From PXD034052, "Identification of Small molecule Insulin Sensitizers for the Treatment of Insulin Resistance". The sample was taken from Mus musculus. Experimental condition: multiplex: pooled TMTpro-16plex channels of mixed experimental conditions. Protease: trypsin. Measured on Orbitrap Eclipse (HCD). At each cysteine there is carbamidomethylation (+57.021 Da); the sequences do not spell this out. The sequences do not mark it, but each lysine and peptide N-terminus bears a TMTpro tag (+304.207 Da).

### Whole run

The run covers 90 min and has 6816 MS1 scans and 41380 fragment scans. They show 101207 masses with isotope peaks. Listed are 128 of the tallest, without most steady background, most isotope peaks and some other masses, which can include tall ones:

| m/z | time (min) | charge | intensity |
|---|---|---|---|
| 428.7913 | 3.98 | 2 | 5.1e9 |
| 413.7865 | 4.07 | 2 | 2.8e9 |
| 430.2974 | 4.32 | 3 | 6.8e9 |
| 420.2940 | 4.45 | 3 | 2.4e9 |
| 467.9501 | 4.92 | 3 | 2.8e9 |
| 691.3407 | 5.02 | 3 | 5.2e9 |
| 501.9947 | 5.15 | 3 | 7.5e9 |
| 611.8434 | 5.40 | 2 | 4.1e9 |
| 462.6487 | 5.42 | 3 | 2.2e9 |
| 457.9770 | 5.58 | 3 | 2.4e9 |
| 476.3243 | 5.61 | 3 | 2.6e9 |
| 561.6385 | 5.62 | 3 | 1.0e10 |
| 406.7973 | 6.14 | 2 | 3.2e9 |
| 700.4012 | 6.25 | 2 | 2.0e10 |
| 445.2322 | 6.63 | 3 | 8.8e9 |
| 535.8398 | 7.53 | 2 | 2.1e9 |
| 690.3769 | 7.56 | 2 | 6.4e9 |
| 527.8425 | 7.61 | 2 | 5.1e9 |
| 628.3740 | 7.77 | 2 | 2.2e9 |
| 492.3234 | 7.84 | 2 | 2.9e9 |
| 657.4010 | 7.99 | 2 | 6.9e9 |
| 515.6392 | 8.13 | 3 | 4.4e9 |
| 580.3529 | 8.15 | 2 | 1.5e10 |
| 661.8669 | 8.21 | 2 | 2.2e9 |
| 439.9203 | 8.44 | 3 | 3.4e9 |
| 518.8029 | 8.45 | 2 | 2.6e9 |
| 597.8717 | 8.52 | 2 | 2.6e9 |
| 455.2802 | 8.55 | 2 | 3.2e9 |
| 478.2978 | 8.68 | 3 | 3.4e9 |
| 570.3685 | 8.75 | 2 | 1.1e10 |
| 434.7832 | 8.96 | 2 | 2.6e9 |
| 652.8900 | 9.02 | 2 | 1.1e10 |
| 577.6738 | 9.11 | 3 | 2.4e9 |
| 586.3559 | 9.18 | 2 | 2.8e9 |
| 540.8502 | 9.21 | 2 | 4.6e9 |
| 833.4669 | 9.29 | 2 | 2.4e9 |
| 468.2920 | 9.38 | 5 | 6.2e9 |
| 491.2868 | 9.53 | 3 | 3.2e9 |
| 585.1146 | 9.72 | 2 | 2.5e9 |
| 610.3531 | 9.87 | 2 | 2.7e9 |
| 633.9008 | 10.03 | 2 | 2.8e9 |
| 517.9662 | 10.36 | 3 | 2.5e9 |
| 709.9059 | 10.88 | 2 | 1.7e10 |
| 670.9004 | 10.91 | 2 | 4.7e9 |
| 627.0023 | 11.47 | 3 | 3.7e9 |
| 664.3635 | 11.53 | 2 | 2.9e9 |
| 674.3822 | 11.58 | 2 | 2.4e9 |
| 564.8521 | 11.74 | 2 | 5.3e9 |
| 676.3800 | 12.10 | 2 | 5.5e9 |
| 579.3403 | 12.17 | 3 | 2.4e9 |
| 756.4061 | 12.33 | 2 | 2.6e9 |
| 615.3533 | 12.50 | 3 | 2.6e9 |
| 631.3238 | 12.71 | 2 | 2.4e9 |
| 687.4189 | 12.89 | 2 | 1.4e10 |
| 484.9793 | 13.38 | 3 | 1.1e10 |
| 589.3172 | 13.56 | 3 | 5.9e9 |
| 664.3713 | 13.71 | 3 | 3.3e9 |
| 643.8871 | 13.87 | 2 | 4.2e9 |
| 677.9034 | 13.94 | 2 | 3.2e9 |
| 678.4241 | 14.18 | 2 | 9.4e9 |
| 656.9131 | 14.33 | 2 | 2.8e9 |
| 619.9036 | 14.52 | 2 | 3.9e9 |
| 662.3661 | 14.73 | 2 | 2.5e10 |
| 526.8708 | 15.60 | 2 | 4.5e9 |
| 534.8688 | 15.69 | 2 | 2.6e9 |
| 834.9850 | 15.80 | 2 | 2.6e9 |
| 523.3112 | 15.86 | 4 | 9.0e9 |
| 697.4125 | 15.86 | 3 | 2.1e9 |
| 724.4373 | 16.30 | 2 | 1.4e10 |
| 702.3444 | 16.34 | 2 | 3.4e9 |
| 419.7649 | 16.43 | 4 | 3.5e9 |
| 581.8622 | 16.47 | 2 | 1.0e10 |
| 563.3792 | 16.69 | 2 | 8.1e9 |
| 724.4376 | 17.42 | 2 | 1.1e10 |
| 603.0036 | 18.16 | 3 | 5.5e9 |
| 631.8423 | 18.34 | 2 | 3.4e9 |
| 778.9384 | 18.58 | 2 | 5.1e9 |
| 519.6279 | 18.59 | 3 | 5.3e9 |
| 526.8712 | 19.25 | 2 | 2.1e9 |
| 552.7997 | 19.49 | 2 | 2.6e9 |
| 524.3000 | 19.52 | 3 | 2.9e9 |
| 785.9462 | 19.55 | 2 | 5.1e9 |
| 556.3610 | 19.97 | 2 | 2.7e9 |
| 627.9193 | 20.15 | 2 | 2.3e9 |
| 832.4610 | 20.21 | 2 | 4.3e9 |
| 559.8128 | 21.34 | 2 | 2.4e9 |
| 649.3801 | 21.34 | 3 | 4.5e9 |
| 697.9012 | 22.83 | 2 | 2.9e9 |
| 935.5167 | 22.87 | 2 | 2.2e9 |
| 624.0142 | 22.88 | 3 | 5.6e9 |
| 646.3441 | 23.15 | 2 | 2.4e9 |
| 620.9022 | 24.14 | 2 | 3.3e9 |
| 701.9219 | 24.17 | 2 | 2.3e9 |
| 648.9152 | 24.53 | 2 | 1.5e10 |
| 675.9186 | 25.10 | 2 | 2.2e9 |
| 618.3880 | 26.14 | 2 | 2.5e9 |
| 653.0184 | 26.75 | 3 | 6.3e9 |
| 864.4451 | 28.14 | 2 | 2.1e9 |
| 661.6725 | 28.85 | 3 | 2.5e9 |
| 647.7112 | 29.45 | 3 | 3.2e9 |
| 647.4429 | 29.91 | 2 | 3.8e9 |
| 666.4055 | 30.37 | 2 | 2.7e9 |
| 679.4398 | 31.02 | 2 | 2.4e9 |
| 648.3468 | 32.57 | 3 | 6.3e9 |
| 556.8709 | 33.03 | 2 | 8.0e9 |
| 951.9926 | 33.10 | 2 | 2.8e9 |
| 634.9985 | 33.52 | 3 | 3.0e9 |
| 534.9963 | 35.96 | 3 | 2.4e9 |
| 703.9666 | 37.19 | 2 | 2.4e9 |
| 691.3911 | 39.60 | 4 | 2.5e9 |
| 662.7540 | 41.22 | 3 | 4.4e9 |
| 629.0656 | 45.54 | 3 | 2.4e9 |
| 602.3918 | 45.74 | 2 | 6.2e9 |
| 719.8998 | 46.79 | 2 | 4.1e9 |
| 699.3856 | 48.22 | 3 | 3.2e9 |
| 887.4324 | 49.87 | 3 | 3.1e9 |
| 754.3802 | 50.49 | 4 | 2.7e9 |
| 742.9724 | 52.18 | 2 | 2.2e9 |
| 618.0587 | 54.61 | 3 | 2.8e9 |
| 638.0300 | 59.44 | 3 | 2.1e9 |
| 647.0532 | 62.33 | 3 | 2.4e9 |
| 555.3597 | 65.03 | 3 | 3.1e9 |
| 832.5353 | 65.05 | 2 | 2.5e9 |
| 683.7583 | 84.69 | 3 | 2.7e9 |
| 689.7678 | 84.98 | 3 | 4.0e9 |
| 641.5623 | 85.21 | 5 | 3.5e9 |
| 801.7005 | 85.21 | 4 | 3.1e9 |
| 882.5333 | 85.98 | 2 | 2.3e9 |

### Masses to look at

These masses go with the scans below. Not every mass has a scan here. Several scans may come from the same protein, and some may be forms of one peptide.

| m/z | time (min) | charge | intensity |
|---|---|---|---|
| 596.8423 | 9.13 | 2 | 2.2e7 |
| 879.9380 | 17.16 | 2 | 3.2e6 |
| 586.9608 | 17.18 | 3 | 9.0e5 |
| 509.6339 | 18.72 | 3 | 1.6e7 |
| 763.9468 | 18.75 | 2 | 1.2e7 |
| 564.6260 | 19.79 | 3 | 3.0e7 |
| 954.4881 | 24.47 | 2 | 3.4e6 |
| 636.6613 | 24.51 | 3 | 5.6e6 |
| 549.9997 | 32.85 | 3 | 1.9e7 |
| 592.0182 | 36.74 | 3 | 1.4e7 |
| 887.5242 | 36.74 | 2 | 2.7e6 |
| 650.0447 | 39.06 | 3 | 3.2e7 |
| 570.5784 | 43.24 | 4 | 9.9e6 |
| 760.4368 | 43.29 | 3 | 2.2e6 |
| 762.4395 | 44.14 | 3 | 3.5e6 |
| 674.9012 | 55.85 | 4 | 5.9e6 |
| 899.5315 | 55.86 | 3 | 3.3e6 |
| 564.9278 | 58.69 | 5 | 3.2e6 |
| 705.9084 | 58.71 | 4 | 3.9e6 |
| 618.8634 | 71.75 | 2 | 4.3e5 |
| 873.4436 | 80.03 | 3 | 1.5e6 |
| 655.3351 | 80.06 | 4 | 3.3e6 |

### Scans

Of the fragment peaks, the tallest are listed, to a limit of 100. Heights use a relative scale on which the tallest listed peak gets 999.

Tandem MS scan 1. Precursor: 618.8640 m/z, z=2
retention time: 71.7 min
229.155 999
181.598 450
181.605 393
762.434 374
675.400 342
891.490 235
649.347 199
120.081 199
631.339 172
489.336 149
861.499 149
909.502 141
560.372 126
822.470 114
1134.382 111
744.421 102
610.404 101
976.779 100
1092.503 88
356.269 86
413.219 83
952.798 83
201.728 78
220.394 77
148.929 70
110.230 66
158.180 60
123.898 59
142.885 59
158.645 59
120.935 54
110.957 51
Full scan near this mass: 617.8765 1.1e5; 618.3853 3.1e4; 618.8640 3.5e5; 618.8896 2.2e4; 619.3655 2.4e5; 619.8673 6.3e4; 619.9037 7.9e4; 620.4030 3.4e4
Proposed sequence: LAADFSVPL
Certainty: very high
Could also be: -
Fragment annotation: 229.155 y2, 489.336 b2, 560.372 b3, 675.400 b4, 822.470 b5, 909.502 b6, 891.490 b6-H2O, 120.081 Imm-F

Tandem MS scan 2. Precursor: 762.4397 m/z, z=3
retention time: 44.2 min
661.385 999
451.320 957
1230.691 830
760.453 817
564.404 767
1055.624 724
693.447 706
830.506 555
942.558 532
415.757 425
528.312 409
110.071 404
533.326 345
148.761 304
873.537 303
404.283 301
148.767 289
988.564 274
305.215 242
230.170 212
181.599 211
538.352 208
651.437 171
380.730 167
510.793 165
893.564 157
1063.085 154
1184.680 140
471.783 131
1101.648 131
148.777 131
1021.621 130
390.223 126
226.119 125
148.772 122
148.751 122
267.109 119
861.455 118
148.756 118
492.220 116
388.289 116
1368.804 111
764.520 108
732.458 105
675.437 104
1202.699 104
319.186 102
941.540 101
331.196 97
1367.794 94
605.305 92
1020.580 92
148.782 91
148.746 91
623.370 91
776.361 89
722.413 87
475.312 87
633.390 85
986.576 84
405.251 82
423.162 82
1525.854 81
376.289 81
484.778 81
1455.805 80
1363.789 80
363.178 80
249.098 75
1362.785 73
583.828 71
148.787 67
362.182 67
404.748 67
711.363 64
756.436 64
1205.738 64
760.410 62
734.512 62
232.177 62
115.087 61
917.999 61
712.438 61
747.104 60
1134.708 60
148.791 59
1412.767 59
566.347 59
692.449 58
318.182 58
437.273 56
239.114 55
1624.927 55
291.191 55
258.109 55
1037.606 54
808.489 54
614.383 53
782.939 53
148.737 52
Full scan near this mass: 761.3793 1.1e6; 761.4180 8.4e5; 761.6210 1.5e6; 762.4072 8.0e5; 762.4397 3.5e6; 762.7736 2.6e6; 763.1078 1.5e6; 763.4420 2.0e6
Proposed sequence: VEQVLS(+27.99)LEPQHELK
Certainty: high
Could also be: -
Fragment annotation: 451.320 y1, 564.404 y2, 693.447 y3, 830.506 y4, 415.757 y4 2+, 1055.624 y6, 528.312 y6 2+, 1412.767 y9, 1525.854 y10, 1624.927 y11, 404.283 b1, 533.326 b2, 661.385 b3, 760.453 b4, 873.537 b5, 988.564 b6, 1101.648 b7, 1230.691 b8, 1455.805 b10, 861.455 b12 2+, 917.999 b13 2+, 675.437 y3-H2O, 941.540 y5-NH3, 1037.606 y6-H2O, 583.828 y7-H2O 2+, 376.289 a1, 633.390 a3, 732.458 a4, 1202.699 a8, 756.436 precursor-H2O 3+, 226.119 internal PQ, 239.114 internal HE-CO, 249.098 internal HE-H2O, 258.109 internal EQ, 267.109 internal HE, 363.178 internal PQH, 492.220 internal EPQH, 605.305 internal PQHEL, 110.071 Imm-H, 305.215 intact tag

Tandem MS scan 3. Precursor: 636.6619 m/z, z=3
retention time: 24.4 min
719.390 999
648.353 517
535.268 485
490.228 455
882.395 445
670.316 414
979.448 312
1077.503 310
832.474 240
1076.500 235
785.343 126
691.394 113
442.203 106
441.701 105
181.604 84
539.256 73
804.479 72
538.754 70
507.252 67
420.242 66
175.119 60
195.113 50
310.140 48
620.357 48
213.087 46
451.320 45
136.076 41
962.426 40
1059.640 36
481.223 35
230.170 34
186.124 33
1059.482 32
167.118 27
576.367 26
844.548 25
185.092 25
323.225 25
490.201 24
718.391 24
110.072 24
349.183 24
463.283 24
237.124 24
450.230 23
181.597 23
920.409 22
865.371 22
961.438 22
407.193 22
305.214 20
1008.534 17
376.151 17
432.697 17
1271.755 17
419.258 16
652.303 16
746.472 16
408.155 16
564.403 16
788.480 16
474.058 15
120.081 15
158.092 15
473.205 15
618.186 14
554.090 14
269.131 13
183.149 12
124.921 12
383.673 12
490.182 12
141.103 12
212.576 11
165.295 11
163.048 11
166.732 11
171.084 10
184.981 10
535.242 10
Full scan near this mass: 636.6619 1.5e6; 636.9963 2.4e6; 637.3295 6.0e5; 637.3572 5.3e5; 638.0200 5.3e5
Proposed sequence: DDLALPPPDYGTSSR
Certainty: very high
Could also be: -
Fragment annotation: 175.119 y1, 349.183 y3, 450.230 y4, 507.252 y5, 670.316 y6, 785.343 y7, 882.395 y8, 441.701 y8 2+, 979.448 y9, 490.228 y9 2+, 1076.500 y10, 538.754 y10 2+, 420.242 b1, 535.268 b2, 648.353 b3, 719.390 b4, 832.474 b5, 158.092 y1-NH3, 652.303 y6-H2O, 865.371 y8-NH3, 432.697 y8-H2O 2+, 961.438 y9-H2O, 962.426 y9-NH3, 481.223 y9-H2O 2+, 1059.482 y10-NH3, 620.357 a3, 691.394 a4, 804.479 a5, 167.118 internal PP-CO, 185.092 internal PD-CO, 195.113 internal PP, 213.087 internal PD, 310.140 internal PPD, 376.151 internal PDY, 407.193 internal PPPD, 473.205 internal PPDY, 136.076 Imm-Y, 305.214 intact tag, 442.203 y8 2+ M+1, 539.256 y10 2+ M+1, 1077.503 y10 M+1

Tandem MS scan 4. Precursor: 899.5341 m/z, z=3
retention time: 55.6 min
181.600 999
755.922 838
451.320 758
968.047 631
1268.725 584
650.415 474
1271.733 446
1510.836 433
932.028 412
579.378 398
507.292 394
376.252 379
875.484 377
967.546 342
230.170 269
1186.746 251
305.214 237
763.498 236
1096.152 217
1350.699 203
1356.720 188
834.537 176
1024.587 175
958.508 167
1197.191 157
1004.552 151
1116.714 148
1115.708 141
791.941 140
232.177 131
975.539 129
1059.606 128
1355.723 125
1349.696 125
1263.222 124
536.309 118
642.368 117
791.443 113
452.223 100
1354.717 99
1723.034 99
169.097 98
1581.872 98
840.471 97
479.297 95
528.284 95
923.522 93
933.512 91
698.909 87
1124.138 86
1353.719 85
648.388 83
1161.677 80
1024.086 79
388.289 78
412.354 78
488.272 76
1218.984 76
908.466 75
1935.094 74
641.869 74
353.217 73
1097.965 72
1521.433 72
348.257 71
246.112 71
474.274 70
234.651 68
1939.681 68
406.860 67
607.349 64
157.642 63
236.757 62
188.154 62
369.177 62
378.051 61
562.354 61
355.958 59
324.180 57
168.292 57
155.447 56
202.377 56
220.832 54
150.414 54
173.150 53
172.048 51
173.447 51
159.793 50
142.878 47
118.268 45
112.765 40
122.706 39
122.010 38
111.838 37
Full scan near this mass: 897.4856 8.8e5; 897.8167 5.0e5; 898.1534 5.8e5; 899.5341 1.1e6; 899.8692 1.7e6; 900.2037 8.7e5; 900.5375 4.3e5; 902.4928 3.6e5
Proposed sequence: AMPNTRPPIIDAPALALAQK
Certainty: very high
Could also be: -
Fragment annotation: 451.320 y1, 579.378 y2, 650.415 y3, 763.498 y4, 834.537 y5, 1115.708 y8, 1186.746 y9, 376.252 b1, 507.292 b2, 975.539 b6, 488.272 b6 2+, 641.869 b9 2+, 1510.836 b11, 755.922 b11 2+, 1581.872 b12, 791.443 b12 2+, 875.484 b14 2+, 932.028 b15 2+, 967.546 b16 2+, 1024.086 b17 2+, 1059.606 b18 2+, 562.354 y2-NH3, 958.508 b6-NH3, 528.284 b7-NH3 2+, 923.522 b15-NH3 2+, 348.257 a1, 479.297 a2, 169.097 internal AP, 353.217 internal APAL, 536.309 internal PPIID, 607.349 internal PPIIDA, 305.214 intact tag, 791.941 b12 2+ M+1, 968.047 b16 2+ M+1, 1024.587 b17 2+ M+1, 1116.714 y8 M+1

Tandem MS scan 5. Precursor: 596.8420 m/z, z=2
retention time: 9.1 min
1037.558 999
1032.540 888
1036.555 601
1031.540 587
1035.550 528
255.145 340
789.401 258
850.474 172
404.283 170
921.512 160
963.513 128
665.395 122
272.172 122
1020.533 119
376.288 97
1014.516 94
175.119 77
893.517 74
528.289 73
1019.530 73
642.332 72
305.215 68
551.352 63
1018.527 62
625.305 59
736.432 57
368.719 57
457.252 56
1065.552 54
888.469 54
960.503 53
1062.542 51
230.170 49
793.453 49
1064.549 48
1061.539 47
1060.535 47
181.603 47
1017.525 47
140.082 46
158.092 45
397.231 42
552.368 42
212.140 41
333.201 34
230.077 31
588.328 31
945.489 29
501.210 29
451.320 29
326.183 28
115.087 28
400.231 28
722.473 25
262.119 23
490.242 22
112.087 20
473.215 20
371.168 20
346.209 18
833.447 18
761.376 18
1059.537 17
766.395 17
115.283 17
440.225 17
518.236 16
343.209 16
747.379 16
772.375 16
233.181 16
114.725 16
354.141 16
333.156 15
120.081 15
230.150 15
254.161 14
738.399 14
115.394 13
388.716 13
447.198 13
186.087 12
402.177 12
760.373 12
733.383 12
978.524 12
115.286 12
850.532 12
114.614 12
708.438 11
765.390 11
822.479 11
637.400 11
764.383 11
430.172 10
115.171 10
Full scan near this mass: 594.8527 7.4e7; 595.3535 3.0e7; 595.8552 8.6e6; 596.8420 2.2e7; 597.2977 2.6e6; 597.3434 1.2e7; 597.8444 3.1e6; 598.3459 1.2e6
Proposed sequence: VFNAGGAPR
Certainty: very high
Could also be: -
Fragment annotation: 175.119 y1, 272.172 y2, 343.209 y3, 400.231 y4, 457.252 y5, 528.289 y6, 642.332 y7, 789.401 y8, 404.283 b1, 551.352 b2, 665.395 b3, 736.432 b4, 793.453 b5, 850.474 b6, 921.512 b7, 158.092 y1-NH3, 254.161 y2-H2O, 255.145 y2-NH3, 326.183 y3-NH3, 440.225 y5-NH3, 625.305 y7-NH3, 772.375 y8-NH3, 833.447 b6-NH3, 376.288 a1, 637.400 a3, 708.438 a4, 822.479 a6, 893.517 a7, 588.328 precursor-NH3 2+, 186.087 internal AGG, 333.156 internal FNA, 112.087 Imm-R-NH3, 120.081 Imm-F, 305.215 intact tag

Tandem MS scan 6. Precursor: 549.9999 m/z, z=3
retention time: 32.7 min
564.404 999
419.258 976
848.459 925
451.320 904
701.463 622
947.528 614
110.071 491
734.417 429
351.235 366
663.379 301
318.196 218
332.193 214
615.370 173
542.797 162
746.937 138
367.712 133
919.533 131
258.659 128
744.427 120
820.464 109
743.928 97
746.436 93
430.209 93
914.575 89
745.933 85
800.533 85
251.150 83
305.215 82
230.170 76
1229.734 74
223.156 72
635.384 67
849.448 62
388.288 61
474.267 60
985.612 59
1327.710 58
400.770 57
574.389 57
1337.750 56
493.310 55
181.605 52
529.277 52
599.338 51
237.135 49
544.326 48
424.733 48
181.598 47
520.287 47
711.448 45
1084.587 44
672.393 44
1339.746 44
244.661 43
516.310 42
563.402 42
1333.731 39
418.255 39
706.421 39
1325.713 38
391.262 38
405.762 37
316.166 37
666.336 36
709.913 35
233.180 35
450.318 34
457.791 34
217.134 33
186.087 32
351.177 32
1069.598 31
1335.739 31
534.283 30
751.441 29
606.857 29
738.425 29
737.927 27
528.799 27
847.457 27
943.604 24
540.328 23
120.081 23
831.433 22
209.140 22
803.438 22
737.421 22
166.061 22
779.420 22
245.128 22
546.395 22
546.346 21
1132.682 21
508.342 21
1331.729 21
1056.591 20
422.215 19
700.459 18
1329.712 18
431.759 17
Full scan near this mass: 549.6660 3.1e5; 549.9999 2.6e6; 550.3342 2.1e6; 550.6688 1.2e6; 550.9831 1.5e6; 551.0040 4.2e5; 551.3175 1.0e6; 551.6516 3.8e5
Proposed sequence: NPFANVHLK
Certainty: very high
Could also be: -
Fragment annotation: 451.320 y1, 564.404 y2, 701.463 y3, 351.235 y3 2+, 800.533 y4, 400.770 y4 2+, 914.575 y5, 457.791 y5 2+, 985.612 y6, 493.310 y6 2+, 1132.682 y7, 1229.734 y8, 615.370 y8 2+, 419.258 b1, 516.310 b2, 663.379 b3, 734.417 b4, 848.459 b5, 947.528 b6, 1084.587 b7, 542.797 b7 2+, 599.338 b8 2+, 546.395 y2-H2O, 606.857 y8-NH3 2+, 831.433 b5-NH3, 534.283 b7-NH3 2+, 391.262 a1, 635.384 a3, 706.421 a4, 820.464 a5, 919.533 a6, 1056.591 a7, 544.326 precursor-NH3 3+, 186.087 internal AN, 209.140 internal VH-CO, 217.134 internal PF-CO, 223.156 internal HL-CO, 237.135 internal VH, 245.128 internal PF, 251.150 internal HL, 316.166 internal PFA, 351.177 internal NVH, 422.215 internal ANVH, 430.209 internal PFAN, 529.277 internal PFANV, 666.336 internal PFANVH, 110.071 Imm-H, 120.081 Imm-F, 305.215 intact tag

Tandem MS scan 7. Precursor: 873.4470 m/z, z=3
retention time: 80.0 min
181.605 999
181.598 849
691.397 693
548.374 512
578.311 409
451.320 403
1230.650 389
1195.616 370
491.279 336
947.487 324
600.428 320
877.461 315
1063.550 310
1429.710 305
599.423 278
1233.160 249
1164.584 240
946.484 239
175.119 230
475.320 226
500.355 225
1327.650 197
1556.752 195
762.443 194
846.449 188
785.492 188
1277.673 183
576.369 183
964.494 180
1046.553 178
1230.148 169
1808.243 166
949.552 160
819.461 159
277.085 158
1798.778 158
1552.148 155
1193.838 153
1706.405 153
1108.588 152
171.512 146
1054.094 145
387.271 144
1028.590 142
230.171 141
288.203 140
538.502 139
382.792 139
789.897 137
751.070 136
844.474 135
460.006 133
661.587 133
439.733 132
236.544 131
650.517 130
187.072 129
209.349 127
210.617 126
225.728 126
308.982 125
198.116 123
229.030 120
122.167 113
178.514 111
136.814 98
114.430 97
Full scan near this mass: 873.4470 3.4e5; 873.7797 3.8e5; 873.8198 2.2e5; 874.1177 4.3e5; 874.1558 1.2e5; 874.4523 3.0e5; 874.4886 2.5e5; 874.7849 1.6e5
Proposed sequence: GESLADSVQTMSCYADVIVLR
Certainty: very high
Could also be: -
Fragment annotation: 175.119 y1, 288.203 y2, 387.271 y3, 500.355 y4, 599.423 y5, 785.492 y7, 1108.588 y9, 1195.616 y10, 491.279 b2, 578.311 b3, 691.397 b4, 762.443 b5, 877.461 b6, 964.494 b7, 1063.550 b8, 946.484 b7-H2O

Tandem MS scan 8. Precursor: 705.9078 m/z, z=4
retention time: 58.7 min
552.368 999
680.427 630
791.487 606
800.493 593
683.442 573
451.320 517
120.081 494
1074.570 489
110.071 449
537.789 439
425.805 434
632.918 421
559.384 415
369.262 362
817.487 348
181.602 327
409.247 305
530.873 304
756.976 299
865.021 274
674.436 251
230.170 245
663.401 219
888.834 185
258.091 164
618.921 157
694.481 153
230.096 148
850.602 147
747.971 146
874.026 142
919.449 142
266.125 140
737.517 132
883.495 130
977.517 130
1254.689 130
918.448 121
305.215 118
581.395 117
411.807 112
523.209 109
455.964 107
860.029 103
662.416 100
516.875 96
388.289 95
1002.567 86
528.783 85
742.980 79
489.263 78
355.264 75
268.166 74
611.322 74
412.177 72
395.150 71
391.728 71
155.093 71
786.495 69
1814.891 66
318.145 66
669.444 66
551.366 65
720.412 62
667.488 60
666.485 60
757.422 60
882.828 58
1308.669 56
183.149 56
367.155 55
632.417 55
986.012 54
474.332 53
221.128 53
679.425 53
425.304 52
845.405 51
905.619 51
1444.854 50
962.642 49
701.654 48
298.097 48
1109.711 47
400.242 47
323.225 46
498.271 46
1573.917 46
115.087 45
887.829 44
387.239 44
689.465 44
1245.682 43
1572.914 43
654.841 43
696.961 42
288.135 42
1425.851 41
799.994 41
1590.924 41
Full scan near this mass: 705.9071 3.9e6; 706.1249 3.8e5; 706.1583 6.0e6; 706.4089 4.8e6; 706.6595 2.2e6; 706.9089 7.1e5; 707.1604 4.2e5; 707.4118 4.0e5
Proposed sequence: KLPLGFTFSFPCHQTK
Certainty: very high
Could also be: -
Fragment annotation: 451.320 y1, 552.368 y2, 680.427 y3, 817.487 y4, 409.247 y4 2+, 977.517 y5, 489.263 y5 2+, 1074.570 y6, 537.789 y6 2+, 611.322 y7 2+, 1308.669 y8, 654.841 y8 2+, 986.012 y14 2+, 737.517 b1, 369.262 b1 2+, 850.602 b2, 425.805 b2 2+, 474.332 b3 2+, 530.873 b4 2+, 559.384 b5 2+, 632.918 b6 2+, 683.442 b7 2+, 756.976 b8 2+, 800.493 b9 2+, 874.026 b10 2+, 1002.567 b12 2+, 662.416 y3-H2O, 663.401 y3-NH3, 400.242 y4-H2O 2+, 528.783 y6-H2O 2+, 674.436 b7-H2O 2+, 747.971 b8-H2O 2+, 791.487 b9-H2O 2+, 865.021 b10-H2O 2+, 701.654 precursor-NH3 4+, 230.096 internal PC-CO, 258.091 internal PC, 266.125 internal HQ, 268.166 internal PLG, 298.097 internal CH, 395.150 internal PCH, 523.209 internal PCHQ, 110.071 Imm-H, 120.081 Imm-F, 305.215 intact tag

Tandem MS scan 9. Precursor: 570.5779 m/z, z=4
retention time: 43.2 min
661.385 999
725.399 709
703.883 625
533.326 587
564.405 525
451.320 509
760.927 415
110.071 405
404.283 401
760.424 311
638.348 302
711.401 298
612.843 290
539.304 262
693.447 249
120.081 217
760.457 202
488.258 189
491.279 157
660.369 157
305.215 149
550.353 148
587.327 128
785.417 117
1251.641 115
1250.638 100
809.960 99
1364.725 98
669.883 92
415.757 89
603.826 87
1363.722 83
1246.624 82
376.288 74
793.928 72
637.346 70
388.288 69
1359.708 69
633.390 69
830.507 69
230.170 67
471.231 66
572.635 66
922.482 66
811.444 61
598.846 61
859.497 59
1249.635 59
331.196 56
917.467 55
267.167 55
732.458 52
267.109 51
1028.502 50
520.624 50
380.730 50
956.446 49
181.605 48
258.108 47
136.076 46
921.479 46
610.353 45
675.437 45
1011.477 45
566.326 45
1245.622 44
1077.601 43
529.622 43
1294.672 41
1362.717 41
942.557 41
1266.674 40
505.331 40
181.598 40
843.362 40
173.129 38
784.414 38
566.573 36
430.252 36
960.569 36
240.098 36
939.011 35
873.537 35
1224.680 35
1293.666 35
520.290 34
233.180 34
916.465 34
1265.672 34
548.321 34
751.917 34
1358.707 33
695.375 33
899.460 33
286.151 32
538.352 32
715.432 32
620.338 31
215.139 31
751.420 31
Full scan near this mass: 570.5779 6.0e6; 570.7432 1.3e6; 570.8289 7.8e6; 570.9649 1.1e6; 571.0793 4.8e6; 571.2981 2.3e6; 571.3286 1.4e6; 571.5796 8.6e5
Relative to scan 2, the neutral mass is about 6.01 Da lighter. Recurring here: that scan's b3, b4, b5, y1, y2, y3, y4 and y4 2+. Shifted by that mass: scan 2's b8 to 1224.680.
Proposed sequence: VEQVLSLEPQHELK and a sodium ion in place of a proton (+21.982 Da), position not fixed by the fragments
Certainty: high
Could also be: -
Fragment annotation: 451.320 y1, 564.405 y2, 693.447 y3, 830.507 y4, 415.757 y4 2+, 603.826 y7 2+, 660.369 y8 2+, 703.883 y9 2+, 760.424 y10 2+, 809.960 y11 2+, 404.283 b1, 533.326 b2, 661.385 b3, 760.457 b4, 873.537 b5, 960.569 b6, 1224.680 b8, 793.928 b11 2+, 675.437 y3-H2O, 695.375 y9-NH3 2+, 751.420 y10-H2O 2+, 751.917 y10-NH3 2+, 942.557 b6-H2O, 785.417 b11-NH3 2+, 376.288 a1, 505.331 a2, 633.390 a3, 732.458 a4, 566.326 precursor-NH3 4+, 240.098 internal EQ-H2O, 258.108 internal EQ, 267.109 internal HE, 110.071 Imm-H, 305.215 intact tag, 566.573 precursor-NH3 4+ M+1, 760.927 y10 2+ M+1

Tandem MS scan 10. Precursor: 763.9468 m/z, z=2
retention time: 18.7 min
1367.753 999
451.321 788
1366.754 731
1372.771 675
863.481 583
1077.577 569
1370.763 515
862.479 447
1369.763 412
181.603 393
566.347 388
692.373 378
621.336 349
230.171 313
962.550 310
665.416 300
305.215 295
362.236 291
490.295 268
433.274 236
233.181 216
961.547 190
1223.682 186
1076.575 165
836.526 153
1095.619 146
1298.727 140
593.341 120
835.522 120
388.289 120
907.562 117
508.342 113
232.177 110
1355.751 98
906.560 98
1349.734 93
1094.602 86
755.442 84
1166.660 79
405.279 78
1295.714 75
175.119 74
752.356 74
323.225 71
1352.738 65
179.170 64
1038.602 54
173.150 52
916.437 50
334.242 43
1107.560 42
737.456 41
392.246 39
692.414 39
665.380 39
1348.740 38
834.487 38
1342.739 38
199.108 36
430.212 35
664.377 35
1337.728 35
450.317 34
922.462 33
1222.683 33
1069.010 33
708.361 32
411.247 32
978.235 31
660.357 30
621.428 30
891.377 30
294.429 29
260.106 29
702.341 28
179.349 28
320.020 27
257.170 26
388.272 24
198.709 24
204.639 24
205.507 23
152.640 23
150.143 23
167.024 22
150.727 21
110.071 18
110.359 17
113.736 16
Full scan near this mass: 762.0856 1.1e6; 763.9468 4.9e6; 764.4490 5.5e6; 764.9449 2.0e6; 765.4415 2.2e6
Proposed sequence: GAGMAAVVDK
Certainty: very high
Could also be: -
Fragment annotation: 451.321 y1, 566.347 y2, 665.416 y3, 835.522 y5, 906.560 y6, 362.236 b1, 433.274 b2, 490.295 b3, 621.336 b4, 692.373 b5, 862.479 b7, 961.547 b8, 1076.575 b9, 334.242 a1, 405.279 a2, 593.341 a4, 664.377 a5, 834.487 a7, 260.106 internal AGM, 305.215 intact tag

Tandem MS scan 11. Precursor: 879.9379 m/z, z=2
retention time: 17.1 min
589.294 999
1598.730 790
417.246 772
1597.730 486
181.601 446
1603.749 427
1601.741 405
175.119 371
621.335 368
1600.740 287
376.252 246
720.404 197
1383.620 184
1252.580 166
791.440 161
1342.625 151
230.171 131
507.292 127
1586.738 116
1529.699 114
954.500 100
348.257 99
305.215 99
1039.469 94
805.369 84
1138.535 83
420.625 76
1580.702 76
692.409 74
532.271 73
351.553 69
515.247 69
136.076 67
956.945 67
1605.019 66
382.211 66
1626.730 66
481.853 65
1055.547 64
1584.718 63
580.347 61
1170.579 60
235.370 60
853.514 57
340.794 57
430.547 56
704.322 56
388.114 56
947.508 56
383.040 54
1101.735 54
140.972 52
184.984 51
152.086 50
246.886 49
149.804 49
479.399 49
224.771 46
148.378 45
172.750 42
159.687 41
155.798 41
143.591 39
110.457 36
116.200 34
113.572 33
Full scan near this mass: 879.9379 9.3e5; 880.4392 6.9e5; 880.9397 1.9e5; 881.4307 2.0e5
Proposed sequence: AMNVAYTDGDLER
Certainty: very high
Could also be: -
Fragment annotation: 175.119 y1, 417.246 y3, 532.271 y4, 589.294 y5, 704.322 y6, 805.369 y7, 1039.469 y9, 1138.535 y10, 1252.580 y11, 1383.620 y12, 376.252 b1, 507.292 b2, 621.335 b3, 720.404 b4, 791.440 b5, 954.500 b6, 1055.547 b7, 1170.579 b8, 1342.625 b10, 515.247 y4-NH3, 348.257 a1, 692.409 a4, 136.076 Imm-Y, 305.215 intact tag

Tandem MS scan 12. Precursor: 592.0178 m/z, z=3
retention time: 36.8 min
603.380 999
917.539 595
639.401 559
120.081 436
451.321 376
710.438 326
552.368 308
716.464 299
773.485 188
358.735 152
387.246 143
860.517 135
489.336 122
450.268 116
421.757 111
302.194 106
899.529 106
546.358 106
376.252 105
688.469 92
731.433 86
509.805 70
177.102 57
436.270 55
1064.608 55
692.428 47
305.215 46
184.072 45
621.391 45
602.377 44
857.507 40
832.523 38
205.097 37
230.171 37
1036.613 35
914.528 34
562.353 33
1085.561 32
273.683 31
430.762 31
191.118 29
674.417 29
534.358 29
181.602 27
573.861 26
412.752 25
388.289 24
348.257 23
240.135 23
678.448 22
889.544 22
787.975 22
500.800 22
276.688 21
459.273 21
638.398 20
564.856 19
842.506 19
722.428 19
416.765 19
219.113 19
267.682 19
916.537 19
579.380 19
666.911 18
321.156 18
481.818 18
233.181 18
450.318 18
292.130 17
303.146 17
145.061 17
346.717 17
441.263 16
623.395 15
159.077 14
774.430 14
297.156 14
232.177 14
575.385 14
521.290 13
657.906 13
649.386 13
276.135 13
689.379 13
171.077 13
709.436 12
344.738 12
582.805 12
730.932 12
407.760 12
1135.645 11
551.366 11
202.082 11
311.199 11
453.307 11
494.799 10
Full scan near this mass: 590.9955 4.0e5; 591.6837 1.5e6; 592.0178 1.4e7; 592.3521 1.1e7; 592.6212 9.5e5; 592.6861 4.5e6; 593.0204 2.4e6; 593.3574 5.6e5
Proposed sequence: ALGGLGSGFASTK
Certainty: very high
Could also be: -
Fragment annotation: 451.321 y1, 552.368 y2, 276.688 y2 2+, 639.401 y3, 710.438 y4, 857.507 y5, 914.528 y6, 376.252 b1, 489.336 b2, 546.358 b3, 603.380 b4, 716.464 b5, 773.485 b6, 860.517 b7, 917.539 b8, 1064.608 b9, 1135.645 b10, 534.358 y2-H2O, 267.682 y2-H2O 2+, 621.391 y3-H2O, 311.199 y3-H2O 2+, 692.428 y4-H2O, 346.717 y4-H2O 2+, 842.506 b7-H2O, 899.529 b8-H2O, 348.257 a1, 575.385 a4, 688.469 a5, 832.523 a7, 889.544 a8, 1036.613 a9, 145.061 internal GS, 159.077 internal AS, 177.102 internal GF-CO, 184.072 internal GSG-H2O, 191.118 internal FA-CO, 202.082 internal GSG, 205.097 internal GF, 219.113 internal FA, 276.135 internal GFA, 292.130 internal SGF, 120.081 Imm-F, 305.215 intact tag

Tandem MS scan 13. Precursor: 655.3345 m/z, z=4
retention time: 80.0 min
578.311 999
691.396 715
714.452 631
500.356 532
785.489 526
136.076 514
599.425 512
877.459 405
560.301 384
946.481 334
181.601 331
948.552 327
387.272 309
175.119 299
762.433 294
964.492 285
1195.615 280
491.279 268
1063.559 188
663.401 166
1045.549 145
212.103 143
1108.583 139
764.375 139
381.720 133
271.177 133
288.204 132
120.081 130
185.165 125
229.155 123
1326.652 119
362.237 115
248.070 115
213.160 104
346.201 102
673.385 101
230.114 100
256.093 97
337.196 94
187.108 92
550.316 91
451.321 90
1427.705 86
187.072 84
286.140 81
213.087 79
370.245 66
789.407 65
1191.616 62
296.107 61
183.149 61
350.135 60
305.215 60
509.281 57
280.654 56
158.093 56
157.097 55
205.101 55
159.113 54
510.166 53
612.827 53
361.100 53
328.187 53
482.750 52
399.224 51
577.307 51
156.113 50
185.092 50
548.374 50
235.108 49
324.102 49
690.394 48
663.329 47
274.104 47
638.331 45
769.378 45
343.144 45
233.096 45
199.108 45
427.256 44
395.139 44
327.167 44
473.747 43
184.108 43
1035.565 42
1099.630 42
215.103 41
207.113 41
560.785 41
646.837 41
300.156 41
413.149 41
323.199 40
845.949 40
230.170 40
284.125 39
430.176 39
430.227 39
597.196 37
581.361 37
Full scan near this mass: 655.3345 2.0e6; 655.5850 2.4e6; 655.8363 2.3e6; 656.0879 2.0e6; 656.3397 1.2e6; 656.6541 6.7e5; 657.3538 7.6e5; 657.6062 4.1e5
Same neutral mass as scan 7, in a different charge state and at about the same time. Recurring here: scan 7's y1, y2, y3, y4, y5, y7, y9 and y10.
Proposed sequence: GESLADSVQTMSCYADVIVLR
Certainty: very high
Could also be: -
Fragment annotation: 175.119 y1, 288.204 y2, 387.272 y3, 500.356 y4, 599.425 y5, 714.452 y6, 785.489 y7, 948.552 y8, 1108.583 y9, 1195.615 y10, 1326.652 y11, 1427.705 y12, 362.237 b1, 491.279 b2, 578.311 b3, 691.396 b4, 762.433 b5, 877.459 b6, 964.492 b7, 1063.559 b8, 1191.616 b9, 158.093 y1-NH3, 271.177 y2-NH3, 370.245 y3-NH3, 769.378 y13-H2O 2+, 560.301 b3-H2O, 673.385 b4-H2O, 946.481 b7-H2O, 1045.549 b8-H2O, 550.316 a3, 663.401 a4, 1035.565 a8, 159.113 internal SV-CO, 185.165 internal VI-CO, 187.072 internal AD, 187.108 internal SV, 205.101 internal TM-CO, 207.113 internal YA-CO, 212.103 internal QT-H2O, 213.160 internal VI, 215.103 internal DV, 230.114 internal QT, 233.096 internal TM, 235.108 internal YA, 248.070 internal SC, 256.093 internal ADS-H2O, 274.104 internal ADS, 286.140 internal ADV, 296.107 internal CY-CO, 300.156 internal LAD, 324.102 internal CY, 328.187 internal DVI, 350.135 internal YAD, 395.139 internal CYA, 399.224 internal ADVI, 427.256 internal DVIV, 510.166 internal CYAD, 136.076 Imm-Y, 305.215 intact tag

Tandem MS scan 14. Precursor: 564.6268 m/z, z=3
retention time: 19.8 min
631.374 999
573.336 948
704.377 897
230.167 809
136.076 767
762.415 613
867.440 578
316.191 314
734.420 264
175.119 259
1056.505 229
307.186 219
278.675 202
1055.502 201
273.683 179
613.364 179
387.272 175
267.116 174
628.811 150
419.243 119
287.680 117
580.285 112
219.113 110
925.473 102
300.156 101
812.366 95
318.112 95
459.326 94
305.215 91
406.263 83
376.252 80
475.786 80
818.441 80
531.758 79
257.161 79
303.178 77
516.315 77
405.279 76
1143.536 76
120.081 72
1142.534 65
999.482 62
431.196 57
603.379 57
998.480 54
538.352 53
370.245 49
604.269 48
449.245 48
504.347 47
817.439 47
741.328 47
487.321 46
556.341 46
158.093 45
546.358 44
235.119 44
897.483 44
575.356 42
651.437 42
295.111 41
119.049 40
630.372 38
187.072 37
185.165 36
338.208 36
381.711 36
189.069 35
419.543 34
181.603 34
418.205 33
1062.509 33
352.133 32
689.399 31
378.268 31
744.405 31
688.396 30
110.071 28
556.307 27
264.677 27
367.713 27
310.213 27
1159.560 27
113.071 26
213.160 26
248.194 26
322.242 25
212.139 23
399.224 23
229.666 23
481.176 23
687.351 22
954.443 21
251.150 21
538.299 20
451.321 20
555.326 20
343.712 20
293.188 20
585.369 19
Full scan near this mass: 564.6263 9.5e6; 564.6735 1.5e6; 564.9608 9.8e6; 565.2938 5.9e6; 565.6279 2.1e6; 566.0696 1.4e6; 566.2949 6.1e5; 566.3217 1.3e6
Proposed sequence: MISGMYMGELVR via the M+1 peak
Certainty: very high
Could also be: -
Fragment annotation: 175.119 y1, 387.272 y3, 516.315 y4, 573.336 y5, 704.377 y6, 867.440 y7, 998.480 y8, 1055.502 y9, 1142.534 y10, 158.093 y1-NH3, 257.161 y2-NH3, 370.245 y3-NH3, 555.326 y5-H2O, 556.307 y5-NH3, 687.351 y6-NH3, 300.156 internal GEL, 318.112 internal MGE, 352.133 internal GMY, 399.224 internal GELV, 431.196 internal MGEL, 481.176 internal YMGE, 136.076 Imm-Y, 305.215 intact tag, 999.482 y8 M+1, 1056.505 y9 M+1, 1143.536 y10 M+1

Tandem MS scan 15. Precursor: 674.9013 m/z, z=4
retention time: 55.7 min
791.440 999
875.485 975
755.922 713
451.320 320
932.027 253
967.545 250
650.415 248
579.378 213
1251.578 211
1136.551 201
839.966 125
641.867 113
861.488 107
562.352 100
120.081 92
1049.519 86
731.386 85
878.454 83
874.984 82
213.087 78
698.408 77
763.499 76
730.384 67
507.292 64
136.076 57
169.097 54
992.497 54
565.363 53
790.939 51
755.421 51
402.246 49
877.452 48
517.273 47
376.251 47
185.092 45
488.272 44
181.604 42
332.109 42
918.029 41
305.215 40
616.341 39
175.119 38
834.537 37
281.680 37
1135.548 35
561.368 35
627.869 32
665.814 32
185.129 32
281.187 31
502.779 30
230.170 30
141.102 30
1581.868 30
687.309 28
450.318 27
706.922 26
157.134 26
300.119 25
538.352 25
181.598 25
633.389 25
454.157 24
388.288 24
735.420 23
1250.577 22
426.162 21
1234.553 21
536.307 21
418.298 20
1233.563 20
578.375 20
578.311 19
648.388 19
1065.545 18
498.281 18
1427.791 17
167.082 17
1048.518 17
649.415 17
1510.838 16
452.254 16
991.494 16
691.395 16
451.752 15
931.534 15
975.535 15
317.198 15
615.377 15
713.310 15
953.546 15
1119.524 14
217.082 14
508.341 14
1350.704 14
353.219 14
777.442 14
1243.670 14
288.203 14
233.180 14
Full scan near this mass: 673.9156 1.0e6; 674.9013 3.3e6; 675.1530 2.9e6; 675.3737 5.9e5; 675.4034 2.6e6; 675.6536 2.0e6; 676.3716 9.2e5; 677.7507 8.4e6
Same neutral mass as scan 4, in a different charge state and at about the same time. Recurring here: that scan's b14 2+, b15 2+, b16 2+, y1, y2, y3, y4 and y5.
Proposed sequence: AMPNTRPPIIDAPALALAQK
Certainty: very high
Could also be: -
Fragment annotation: 451.320 y1, 579.378 y2, 650.415 y3, 763.499 y4, 834.537 y5, 376.251 b1, 507.292 b2, 975.535 b6, 488.272 b6 2+, 641.867 b9 2+, 698.408 b10 2+, 1510.838 b11, 755.922 b11 2+, 1581.868 b12, 791.440 b12 2+, 839.966 b13 2+, 875.485 b14 2+, 932.027 b15 2+, 967.545 b16 2+, 561.368 y2-H2O, 562.352 y2-NH3, 281.680 y2-NH3 2+, 633.389 y3-NH3, 317.198 y3-NH3 2+, 141.102 internal AP-CO, 157.134 internal AL-CO, 169.097 internal AP, 185.129 internal AL, 353.219 internal APAL, 536.307 internal PPIID, 305.215 intact tag

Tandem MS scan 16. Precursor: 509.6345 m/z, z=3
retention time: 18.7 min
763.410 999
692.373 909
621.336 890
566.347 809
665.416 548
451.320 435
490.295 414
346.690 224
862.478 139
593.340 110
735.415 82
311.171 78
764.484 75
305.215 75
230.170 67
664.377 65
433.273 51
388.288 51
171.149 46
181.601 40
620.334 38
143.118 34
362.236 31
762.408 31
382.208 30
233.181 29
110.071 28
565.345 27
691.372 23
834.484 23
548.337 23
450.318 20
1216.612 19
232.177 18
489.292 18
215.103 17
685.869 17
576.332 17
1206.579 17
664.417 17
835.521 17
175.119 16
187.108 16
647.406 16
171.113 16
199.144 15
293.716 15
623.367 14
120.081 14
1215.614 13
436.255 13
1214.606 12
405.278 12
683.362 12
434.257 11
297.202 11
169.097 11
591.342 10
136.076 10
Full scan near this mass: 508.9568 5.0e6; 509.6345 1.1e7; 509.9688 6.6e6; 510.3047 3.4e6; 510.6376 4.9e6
Same neutral mass as scan 10, in a different charge state and at about the same time. The peaks in common include scan 10's b3, b4, b5, b7, y1, y2, y3 and y5.
Proposed sequence: GAGMAAVVDK
Certainty: very high
Could also be: -
Fragment annotation: 451.320 y1, 566.347 y2, 665.416 y3, 764.484 y4, 835.521 y5, 362.236 b1, 433.273 b2, 490.295 b3, 621.336 b4, 692.373 b5, 763.410 b6, 862.478 b7, 548.337 y2-H2O, 647.406 y3-H2O, 405.278 a2, 593.340 a4, 664.377 a5, 735.415 a6, 834.484 a7, 143.118 internal AV-CO, 171.113 internal AV, 171.149 internal VV-CO, 187.108 internal VD-CO, 199.144 internal VV, 215.103 internal VD, 305.215 intact tag

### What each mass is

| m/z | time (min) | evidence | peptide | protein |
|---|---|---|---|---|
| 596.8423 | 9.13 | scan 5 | VFNAGGAPR | Cad |
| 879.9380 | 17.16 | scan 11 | AMNVAYTDGDLER | Cad |
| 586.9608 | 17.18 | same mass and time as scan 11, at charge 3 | AMNVAYTDGDLER | Cad |
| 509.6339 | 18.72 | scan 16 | GAGMAAVVDK | Hk2 |
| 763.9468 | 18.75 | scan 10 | GAGMAAVVDK | Hk2 |
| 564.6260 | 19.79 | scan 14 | MISGMYMGELVR via the M+1 peak | Hk2 |
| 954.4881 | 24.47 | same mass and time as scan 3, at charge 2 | DDLALPPPDYGTSSR | Baiap2 |
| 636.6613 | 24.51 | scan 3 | DDLALPPPDYGTSSR | Baiap2 |
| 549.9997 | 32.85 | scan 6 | NPFANVHLK | Baiap2 |
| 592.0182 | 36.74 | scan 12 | ALGGLGSGFASTK | Cad |
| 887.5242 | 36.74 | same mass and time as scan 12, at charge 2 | ALGGLGSGFASTK | Cad |
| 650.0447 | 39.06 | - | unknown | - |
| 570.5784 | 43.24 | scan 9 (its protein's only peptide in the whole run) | VEQVLSLEPQHELK plus a sodium ion in place of a proton (+21.982 Da), site not determined | Vapb (rests on one peptide) |
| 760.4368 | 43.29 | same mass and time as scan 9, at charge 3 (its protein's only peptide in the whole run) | VEQVLSLEPQHELK, carrying a sodium ion in place of a proton (+21.982 Da) at an undetermined site | Vapb (rests on one peptide) |
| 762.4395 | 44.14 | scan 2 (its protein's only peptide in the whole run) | VEQVLS(+27.99)LEPQHELK | Vapb (rests on one peptide) |
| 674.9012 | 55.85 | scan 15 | AMPNTRPPIIDAPALALAQK | Cad |
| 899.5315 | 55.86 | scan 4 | AMPNTRPPIIDAPALALAQK | Cad |
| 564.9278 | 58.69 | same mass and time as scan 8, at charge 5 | KLPLGFTFSFPCHQTK | Hk2 |
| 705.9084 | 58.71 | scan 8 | KLPLGFTFSFPCHQTK | Hk2 |
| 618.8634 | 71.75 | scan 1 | LAADFSVPL | Cad |
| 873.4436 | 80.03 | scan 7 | GESLADSVQTMSCYADVIVLR | Cad |
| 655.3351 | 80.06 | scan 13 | GESLADSVQTMSCYADVIVLR | Cad |

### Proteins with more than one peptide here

- Scans 1, 4, 5, 7, 11, 12, 13 and 15: 6 peptides of Multifunctional protein CAD (Cad, B2RQC6). These scans cover residues 169-177, 559-571, 1097-1109, 1418-1426, 1502-1521 and 2004-2024 of its 2225 residues.
- Scans 3 and 6: 2 peptides of BAR/IMD domain-containing adapter protein 2 (Baiap2, Q8BKX1). These scans cover residues 463-477 and 514-522 of its 535 residues.
- Scans 8, 10, 14 and 16: 3 peptides of Hexokinase-2 (Hk2, O08528). These scans cover residues 147-162, 296-307 and 835-844 of its 917 residues.